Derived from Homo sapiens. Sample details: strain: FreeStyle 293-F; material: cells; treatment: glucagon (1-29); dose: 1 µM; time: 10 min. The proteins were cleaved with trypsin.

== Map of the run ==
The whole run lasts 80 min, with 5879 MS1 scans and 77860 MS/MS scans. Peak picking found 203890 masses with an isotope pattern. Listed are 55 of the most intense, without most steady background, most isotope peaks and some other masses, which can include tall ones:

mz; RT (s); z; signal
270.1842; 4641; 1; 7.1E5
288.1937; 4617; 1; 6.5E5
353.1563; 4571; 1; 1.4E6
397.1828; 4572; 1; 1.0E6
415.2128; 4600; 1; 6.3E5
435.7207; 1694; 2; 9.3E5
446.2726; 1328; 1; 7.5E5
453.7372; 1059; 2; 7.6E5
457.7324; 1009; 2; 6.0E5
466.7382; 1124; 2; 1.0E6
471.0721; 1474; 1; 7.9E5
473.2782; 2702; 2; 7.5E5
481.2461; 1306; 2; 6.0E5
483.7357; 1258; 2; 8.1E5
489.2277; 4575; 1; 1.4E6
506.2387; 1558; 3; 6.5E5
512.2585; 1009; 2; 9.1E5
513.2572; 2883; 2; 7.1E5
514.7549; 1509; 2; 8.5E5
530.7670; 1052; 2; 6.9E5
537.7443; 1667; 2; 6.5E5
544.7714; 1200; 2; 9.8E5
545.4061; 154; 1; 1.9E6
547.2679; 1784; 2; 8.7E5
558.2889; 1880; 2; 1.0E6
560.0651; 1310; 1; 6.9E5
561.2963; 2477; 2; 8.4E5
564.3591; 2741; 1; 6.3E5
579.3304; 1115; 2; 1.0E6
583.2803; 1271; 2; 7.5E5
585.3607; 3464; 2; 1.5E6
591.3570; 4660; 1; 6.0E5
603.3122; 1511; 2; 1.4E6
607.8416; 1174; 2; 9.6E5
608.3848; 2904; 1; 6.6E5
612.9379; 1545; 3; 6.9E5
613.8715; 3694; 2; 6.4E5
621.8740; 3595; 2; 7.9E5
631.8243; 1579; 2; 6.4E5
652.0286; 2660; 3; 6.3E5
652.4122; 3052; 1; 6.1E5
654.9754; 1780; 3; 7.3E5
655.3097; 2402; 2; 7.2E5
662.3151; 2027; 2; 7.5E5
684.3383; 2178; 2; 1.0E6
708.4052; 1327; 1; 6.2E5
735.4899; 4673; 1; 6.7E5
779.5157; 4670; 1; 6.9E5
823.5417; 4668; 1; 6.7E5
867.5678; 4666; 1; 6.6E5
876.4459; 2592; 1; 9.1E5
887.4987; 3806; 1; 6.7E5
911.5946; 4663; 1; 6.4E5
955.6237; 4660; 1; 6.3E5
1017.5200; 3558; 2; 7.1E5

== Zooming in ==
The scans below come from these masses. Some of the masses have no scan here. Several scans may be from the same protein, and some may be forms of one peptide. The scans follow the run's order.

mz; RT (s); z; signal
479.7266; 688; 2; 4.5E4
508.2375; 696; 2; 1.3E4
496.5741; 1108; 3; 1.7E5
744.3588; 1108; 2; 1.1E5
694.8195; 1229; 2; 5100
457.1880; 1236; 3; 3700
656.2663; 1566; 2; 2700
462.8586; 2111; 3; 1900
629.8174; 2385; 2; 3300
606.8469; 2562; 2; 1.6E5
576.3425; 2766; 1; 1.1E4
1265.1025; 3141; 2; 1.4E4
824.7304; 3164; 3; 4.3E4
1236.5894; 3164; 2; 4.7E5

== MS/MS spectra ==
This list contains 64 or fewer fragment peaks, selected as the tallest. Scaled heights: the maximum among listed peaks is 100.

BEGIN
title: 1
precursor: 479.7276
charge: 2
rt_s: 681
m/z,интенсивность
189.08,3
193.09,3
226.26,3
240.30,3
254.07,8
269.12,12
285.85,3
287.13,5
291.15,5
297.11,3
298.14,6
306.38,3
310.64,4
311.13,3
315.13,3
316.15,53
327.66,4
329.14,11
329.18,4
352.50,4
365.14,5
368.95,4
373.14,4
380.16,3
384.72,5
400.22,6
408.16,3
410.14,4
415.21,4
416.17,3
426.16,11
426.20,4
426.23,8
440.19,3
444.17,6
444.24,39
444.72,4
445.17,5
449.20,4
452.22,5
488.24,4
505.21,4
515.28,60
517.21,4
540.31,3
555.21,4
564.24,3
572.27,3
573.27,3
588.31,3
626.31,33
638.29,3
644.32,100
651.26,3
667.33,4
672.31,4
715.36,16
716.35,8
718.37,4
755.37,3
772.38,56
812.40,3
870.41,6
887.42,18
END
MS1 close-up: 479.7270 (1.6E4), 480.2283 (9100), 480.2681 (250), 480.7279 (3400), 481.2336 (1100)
Assignments:
- 316.15: y3
- 444.24: y4
- 515.28: y5
- 644.32: y6
- 715.36: y7
- 772.38: y8
- 887.42: y9
- 315.13: b4
- 444.17: b5
- 298.14: y3-H2O
- 426.23: y4-H2O
- 626.31: y6-H2O
- 426.16: b5-H2O
- 329.14: int(GAEA)
- 329.18: int(EAK)
- 373.14: int(DGAE)
- 400.22: int(AEAK)
Leading candidate: ADGAEAKPAE
Reliability: 0.99
Source protein: Myosin-9 (MYH9, P35579)

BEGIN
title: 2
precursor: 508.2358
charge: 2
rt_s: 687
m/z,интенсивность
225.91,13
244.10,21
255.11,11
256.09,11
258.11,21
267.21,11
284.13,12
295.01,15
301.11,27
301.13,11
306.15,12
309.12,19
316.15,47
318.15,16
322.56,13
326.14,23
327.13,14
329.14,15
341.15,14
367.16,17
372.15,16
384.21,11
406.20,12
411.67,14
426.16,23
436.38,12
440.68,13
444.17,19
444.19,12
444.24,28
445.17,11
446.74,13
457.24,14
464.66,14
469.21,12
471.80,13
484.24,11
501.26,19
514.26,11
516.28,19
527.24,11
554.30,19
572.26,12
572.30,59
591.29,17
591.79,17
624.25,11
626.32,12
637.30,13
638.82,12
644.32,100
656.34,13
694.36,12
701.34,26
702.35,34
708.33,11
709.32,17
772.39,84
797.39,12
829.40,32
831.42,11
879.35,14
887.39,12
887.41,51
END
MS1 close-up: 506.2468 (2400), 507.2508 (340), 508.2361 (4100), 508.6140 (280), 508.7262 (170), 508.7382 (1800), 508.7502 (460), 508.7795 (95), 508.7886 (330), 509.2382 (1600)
Against scan 1, this peptide measures about 57.02 Da heavier. The peaks in common include that scan's y3, y4, y6, y8 and y9. Moved by the same mass: that scan's b4 to 372.15.
Assignments:
- 316.15: y3
- 444.24: y4
- 644.32: y6
- 772.39: y8
- 887.41: y9
- 244.10: b2
- 301.11: b3
- 372.15: b4
- 797.39: b8
- 626.32: y6-H2O
- 258.11: int(GAE)
Leading candidate: [Carbamidomethyl]-ADGAEAKPAE
Reliability: 0.75
Source protein: Myosin-9 (MYH9, P35579), if the peptide is right

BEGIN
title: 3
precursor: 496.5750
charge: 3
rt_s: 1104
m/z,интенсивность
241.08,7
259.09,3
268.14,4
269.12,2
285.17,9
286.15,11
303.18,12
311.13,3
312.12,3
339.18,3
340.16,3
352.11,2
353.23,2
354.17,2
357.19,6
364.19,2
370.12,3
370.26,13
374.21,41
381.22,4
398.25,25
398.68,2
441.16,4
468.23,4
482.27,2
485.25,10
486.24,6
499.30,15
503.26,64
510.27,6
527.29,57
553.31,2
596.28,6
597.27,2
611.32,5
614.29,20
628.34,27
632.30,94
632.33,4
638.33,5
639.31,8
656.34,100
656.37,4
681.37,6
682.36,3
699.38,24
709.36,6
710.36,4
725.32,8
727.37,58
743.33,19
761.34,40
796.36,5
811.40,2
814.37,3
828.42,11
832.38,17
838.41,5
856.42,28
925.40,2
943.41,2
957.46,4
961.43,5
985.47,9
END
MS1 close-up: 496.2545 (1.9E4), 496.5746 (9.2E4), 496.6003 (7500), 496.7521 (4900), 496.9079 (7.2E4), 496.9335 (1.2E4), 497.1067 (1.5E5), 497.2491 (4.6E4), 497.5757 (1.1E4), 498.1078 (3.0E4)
Assignments:
- 303.18: y2
- 374.21: y3
- 503.26: y4
- 632.30: y5
- 761.34: y6
- 832.38: y7
- 961.43: y8
- 285.17: b2
- 398.25: b3
- 527.29: b4
- 656.34: b5
- 727.37: b6
- 364.19: b6++
- 856.42: b7
- 286.15: y2-NH3
- 357.19: y3-NH3
- 485.25: y4-H2O
- 614.29: y5-H2O
- 743.33: y6-H2O
- 814.37: y7-H2O
- 943.41: y8-H2O
- 268.14: b2-NH3
- 381.22: b3-NH3
- 510.27: b4-NH3
- 638.33: b5-H2O
- 639.31: b5-NH3
- 709.36: b6-H2O
- 838.41: b7-H2O
- 370.26: a3
- 499.30: a4
- 628.34: a5
- 699.38: a6
- 828.42: a7
- 241.08: int(EE-H2O)
- 259.09: int(EE)
Leading candidate: RQLEEAEEEAQR
Reliability: 0.99
Source protein: Myosin-9 (MYH9, P35579)

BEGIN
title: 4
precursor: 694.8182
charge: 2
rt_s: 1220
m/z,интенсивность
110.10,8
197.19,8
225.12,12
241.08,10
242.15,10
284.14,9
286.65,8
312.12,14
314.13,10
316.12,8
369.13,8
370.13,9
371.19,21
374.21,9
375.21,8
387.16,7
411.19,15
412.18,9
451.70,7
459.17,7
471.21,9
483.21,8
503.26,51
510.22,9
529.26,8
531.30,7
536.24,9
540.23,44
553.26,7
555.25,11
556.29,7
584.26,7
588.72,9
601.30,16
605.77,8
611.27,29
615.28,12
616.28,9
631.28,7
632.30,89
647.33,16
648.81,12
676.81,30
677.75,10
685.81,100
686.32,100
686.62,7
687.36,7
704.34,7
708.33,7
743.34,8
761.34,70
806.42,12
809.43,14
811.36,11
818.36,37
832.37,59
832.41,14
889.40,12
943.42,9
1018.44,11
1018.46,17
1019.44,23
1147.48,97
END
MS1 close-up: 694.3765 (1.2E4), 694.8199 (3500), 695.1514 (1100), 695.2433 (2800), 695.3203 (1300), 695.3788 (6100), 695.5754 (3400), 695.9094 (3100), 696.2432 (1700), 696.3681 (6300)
Against scan 3, the neutral mass is about 99.08 Da lighter. Shared peaks include that scan's y3, y4, y5, y6 and y7.
Assignments:
- 374.21: y3
- 503.26: y4
- 632.30: y5
- 761.34: y6
- 832.37: y7
- 1018.44: y8
- 1147.48: y9
- 242.15: b2
- 371.19: b3
- 225.12: b2-NH3
- 540.23: b4-NH3
- 685.81: precursor-H2O++
- 316.12: int(EE[Carbamidomethyl])
- 459.17: int(AEEE)
- 686.32: precursor-H2O++ 13C
Leading candidate: QLEE[Carbamidomethyl]AEEEAQR
Reliability: 0.60
Runners-up: QLE[Carbamidomethyl]EAEEEAQR (0.15)
Source protein: Myosin-9 (MYH9, P35579), if the peptide is right

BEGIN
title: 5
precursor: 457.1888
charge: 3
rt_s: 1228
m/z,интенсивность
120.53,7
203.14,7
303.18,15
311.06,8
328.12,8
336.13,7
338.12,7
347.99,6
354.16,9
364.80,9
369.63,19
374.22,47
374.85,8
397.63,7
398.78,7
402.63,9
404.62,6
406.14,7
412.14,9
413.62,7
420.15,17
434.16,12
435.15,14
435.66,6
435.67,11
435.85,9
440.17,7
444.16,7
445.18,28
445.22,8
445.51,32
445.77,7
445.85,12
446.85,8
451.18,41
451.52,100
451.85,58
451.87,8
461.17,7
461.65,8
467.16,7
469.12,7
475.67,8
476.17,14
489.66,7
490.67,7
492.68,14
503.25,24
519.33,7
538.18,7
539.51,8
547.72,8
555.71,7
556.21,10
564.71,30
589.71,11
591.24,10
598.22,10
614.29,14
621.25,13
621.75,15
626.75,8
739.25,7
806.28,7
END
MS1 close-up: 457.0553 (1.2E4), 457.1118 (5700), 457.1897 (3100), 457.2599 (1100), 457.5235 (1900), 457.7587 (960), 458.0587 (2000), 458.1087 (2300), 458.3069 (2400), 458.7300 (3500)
Against scan 3, this peptide measures about 118.16 Da lighter. The peaks in common include that scan's y2, y3 and y4.
Assignments:
- 303.18: y2
- 374.22: y3
- 503.25: y4
- 435.67: y7++
- 564.71: y9++
- 621.25: y10++
- 555.71: y9-H2O++
- 556.21: y9-NH3++
- 354.16: b3-NH3
- 451.18: precursor-H2O+++
- 451.52: precursor-NH3+++
Leading candidate: QLEEAEEEAQR and a calcium ion in place of two protons (+37.947 Da), position not fixed by the fragments
Reliability: 0.90
Source protein: Myosin-9 (MYH9, P35579)

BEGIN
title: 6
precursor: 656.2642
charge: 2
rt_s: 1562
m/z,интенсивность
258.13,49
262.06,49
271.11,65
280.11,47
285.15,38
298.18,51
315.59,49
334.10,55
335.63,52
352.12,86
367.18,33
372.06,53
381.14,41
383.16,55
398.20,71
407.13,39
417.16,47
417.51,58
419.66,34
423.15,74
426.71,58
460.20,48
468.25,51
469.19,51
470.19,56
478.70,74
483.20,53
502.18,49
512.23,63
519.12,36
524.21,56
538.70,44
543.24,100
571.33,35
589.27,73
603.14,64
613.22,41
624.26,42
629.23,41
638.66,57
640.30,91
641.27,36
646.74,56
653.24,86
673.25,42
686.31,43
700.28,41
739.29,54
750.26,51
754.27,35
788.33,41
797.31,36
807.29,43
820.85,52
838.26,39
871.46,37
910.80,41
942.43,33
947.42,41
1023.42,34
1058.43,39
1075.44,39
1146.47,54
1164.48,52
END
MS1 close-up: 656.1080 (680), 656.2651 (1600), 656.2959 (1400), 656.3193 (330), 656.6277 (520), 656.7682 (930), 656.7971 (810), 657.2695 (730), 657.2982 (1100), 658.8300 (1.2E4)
Assignments:
- 352.12: y3
- 423.15: y4
- 524.21: y5
- 653.24: y6
- 788.33: b7
- 1075.44: b10
- 1146.47: b11
- 334.10: y3-H2O
- 460.20: y5-CH4SO
- 1164.48: y11-H2O
- 469.19: b4-H2O
- 641.27: b6-H2O
- 624.26: precursor-CH4SO++
Leading candidate: ELEDATETADAM[Oxidation]
Reliability: 0.99
Source protein: Myosin-9 (MYH9, P35579)

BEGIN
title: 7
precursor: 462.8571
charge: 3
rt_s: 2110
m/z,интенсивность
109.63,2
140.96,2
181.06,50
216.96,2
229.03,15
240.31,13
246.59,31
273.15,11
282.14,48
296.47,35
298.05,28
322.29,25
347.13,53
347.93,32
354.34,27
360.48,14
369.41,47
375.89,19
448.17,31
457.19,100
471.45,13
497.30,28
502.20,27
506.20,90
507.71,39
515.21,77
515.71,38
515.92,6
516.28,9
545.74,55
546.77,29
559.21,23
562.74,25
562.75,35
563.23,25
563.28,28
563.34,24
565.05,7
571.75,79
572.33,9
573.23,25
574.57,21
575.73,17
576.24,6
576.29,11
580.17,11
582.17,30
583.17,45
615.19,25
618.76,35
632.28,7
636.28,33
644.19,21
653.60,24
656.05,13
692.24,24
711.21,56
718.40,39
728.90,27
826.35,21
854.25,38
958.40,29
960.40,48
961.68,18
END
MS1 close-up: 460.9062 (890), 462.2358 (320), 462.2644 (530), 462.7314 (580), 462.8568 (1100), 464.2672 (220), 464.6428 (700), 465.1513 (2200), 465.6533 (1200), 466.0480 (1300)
Assignments:
- 563.28: y6
- 282.14: y6++
- 515.21: y10++
- 571.75: y11++
- 636.28: y12++
- 582.17: b5
- 711.21: b6
- 506.20: y10-H2O++
- 562.75: y11-H2O++
- 563.23: y11-NH3++
- 457.19: precursor-NH3+++
Leading candidate: DELADEIANSSGK + a calcium ion in place of two protons (+37.947 Da) (site open)
Reliability: 0.80
Source protein: Myosin-9 (MYH9, P35579), if the peptide is right

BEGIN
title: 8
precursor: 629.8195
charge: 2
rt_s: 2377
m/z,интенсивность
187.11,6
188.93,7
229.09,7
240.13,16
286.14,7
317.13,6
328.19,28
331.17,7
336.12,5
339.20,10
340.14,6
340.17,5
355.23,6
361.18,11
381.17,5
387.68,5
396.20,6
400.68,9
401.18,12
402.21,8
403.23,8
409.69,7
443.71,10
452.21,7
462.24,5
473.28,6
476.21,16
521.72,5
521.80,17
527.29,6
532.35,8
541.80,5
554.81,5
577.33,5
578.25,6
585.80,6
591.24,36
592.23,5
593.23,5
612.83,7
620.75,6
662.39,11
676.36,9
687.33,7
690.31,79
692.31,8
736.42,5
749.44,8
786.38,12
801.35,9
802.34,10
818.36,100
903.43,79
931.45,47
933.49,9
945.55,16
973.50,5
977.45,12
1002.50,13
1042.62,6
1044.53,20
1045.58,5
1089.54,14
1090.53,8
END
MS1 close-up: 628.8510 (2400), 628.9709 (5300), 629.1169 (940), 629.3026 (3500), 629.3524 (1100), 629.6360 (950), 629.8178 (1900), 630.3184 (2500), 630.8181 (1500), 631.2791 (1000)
Assignments:
- 361.18: y2
- 476.21: y3
- 591.24: y4
- 690.31: y5
- 818.36: y6
- 409.69: y6++
- 931.45: y7
- 1044.53: y8
- 328.19: b3
- 801.35: y6-NH3
- 400.68: y6-H2O++
- 401.18: y6-NH3++
- 187.11: a2
Leading candidate: DVLLQVDDE[Carbamidomethyl]R
Reliability: 0.65
Runners-up: DVLLQVDD[Carbamidomethyl]ER (0.05)
Source protein: Myosin-9 (MYH9, P35579), if the peptide is right

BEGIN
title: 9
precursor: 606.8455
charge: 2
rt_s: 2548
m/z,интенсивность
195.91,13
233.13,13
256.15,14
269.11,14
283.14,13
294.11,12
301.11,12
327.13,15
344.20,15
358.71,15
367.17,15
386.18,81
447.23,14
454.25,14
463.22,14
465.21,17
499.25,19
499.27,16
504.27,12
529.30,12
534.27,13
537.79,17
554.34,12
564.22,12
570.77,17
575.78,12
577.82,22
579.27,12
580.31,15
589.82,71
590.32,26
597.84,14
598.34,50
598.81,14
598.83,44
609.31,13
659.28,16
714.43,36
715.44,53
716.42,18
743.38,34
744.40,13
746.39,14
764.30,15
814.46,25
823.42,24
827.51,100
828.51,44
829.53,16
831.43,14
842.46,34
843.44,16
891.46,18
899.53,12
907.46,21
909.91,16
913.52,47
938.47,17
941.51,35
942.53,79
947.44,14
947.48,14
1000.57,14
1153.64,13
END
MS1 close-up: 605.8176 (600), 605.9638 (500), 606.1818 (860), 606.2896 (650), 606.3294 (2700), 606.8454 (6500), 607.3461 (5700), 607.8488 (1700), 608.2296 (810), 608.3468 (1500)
Assignments:
- 714.43: y6
- 827.51: y7
- 942.53: y8
- 386.18: b3
- 499.27: b4
- 743.38: b6
- 842.46: b7
- 941.51: b8
- 814.46: a7
- 913.52: a8
- 597.84: precursor-H2O++
- 598.34: precursor-NH3++
- 344.20: int(PFV)
Leading candidate: [Carbamidomethyl]-RGDLPFVVPR
Reliability: 0.50
Runners-up: RGD[Carbamidomethyl]LPFVVPR (0.10)
Source protein: Myosin-9 (MYH9, P35579), if the peptide is right

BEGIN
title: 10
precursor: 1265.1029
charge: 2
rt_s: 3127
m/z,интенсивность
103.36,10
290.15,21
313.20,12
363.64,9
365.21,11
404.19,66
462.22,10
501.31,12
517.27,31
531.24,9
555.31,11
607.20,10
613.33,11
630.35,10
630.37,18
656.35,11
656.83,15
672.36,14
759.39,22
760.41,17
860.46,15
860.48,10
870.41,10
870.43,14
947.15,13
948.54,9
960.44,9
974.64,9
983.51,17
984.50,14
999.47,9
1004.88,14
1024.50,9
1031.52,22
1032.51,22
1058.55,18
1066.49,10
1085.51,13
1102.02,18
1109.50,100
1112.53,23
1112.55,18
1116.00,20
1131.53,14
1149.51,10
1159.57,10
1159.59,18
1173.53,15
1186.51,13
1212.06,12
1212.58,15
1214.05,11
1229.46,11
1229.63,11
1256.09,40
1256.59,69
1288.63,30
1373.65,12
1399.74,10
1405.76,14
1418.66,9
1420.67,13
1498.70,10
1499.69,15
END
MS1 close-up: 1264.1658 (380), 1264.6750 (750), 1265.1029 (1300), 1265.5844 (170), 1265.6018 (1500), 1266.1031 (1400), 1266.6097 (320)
Assignments:
- 290.15: y2
- 404.19: y3
- 517.27: y4
- 630.35: y5
- 759.39: y6
- 860.46: y7
- 1031.52: y9
- 1159.57: y10
- 1288.63: y11
- 870.43: b7
- 983.51: b8
- 1112.55: b9
- 1498.70: b12
- 613.33: y5-NH3
- 1256.09: precursor-H2O++
- 1256.59: precursor-NH3++
Leading candidate: [Carbamidomethyl]-IAQLEEELEEEQGNTELINDR
Reliability: 0.40
Runners-up: IAQLEEE[Carbamidomethyl]LEEEQGNTELINDR (0.15); IAQLEE[Carbamidomethyl]ELEEEQGNTELINDR (0.15)
Source protein: Myosin-9 (MYH9, P35579), if the peptide is right

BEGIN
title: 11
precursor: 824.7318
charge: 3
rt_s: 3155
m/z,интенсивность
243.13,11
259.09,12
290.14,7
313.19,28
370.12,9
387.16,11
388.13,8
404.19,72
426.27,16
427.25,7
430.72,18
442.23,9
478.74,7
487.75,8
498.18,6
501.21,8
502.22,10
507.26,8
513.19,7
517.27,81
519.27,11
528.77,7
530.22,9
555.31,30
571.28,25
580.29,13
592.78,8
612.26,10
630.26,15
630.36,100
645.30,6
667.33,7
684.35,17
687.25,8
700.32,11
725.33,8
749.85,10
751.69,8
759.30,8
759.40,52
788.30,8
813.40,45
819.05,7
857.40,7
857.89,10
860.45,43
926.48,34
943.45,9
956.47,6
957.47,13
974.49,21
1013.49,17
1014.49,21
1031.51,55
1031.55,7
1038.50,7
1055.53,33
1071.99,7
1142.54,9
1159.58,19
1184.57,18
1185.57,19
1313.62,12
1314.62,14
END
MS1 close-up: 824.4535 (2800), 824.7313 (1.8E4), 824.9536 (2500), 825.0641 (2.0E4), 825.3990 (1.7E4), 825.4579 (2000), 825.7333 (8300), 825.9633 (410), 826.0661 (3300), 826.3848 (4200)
Assignments:
- 290.14: y2
- 404.19: y3
- 517.27: y4
- 630.36: y5
- 759.40: y6
- 860.45: y7
- 430.72: y7++
- 974.49: y8
- 487.75: y8++
- 1031.51: y9
- 1159.58: y10
- 580.29: y10++
- 313.19: b3
- 426.27: b4
- 555.31: b5
- 684.35: b6
- 813.40: b7
- 926.48: b8
- 1055.53: b9
- 1184.57: b10
- 1313.62: b11
- 387.16: y3-NH3
- 956.47: y8-H2O
- 957.47: y8-NH3
- 478.74: y8-H2O++
- 1013.49: y9-H2O
- 1014.49: y9-NH3
- 507.26: y9-H2O++
- 1142.54: y10-NH3
- 571.28: y10-H2O++
- 700.32: y12-H2O++
- 1071.99: y18-NH3++
- 667.33: b6-NH3
- 1038.50: b9-NH3
- 819.05: precursor-NH3+++
- 243.13: int(LE)
- 259.09: int(EE)
- 388.13: int(EEE)
- 442.23: int(AQLE)
- 1185.57: b10 13C
- 1314.62: b11 13C
Leading candidate: IAQLEEELEEEQGNTELINDR
Reliability: 0.99
Source protein: Myosin-9 (MYH9, P35579)

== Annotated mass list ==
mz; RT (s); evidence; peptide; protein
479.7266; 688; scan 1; ADGAEAKPAE; MYH9
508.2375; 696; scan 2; [Carbamidomethyl]-ADGAEAKPAE (uncertain); MYH9, if the peptide is right
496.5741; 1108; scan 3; RQLEEAEEEAQR; MYH9
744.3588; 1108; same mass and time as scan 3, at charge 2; RQLEEAEEEAQR; MYH9
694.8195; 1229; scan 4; QLEE[Carbamidomethyl]AEEEAQR (uncertain); MYH9, if the peptide is right
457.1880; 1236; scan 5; QLEEAEEEAQR plus a calcium ion in place of two protons (+37.947 Da), site not determined; MYH9
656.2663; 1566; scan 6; ELEDATETADAM[Oxidation]; MYH9
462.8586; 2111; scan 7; DELADEIANSSGK, carrying a calcium ion in place of two protons (+37.947 Da) at an undetermined site (uncertain); MYH9, if the peptide is right
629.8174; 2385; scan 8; DVLLQVDDE[Carbamidomethyl]R (uncertain); MYH9, if the peptide is right
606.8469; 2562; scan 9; [Carbamidomethyl]-RGDLPFVVPR (uncertain); MYH9, if the peptide is right
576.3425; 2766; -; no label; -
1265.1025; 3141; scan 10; [Carbamidomethyl]-IAQLEEELEEEQGNTELINDR (only a guess); MYH9, if the peptide is right
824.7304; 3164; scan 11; IAQLEEELEEEQGNTELINDR; MYH9
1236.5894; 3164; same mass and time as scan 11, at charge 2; IAQLEEELEEEQGNTELINDR; MYH9

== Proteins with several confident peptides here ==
- Scans 1, 3, 5, 6 and 11: 5 peptides of Myosin-9 (MYH9, P35579). These scans cover residues 1731-1751, 1877-1888, 1899-1910 and 1951-1960 of its 1960 residues. Scans 2, 4, 7, 8, 9 and 10 may belong here too.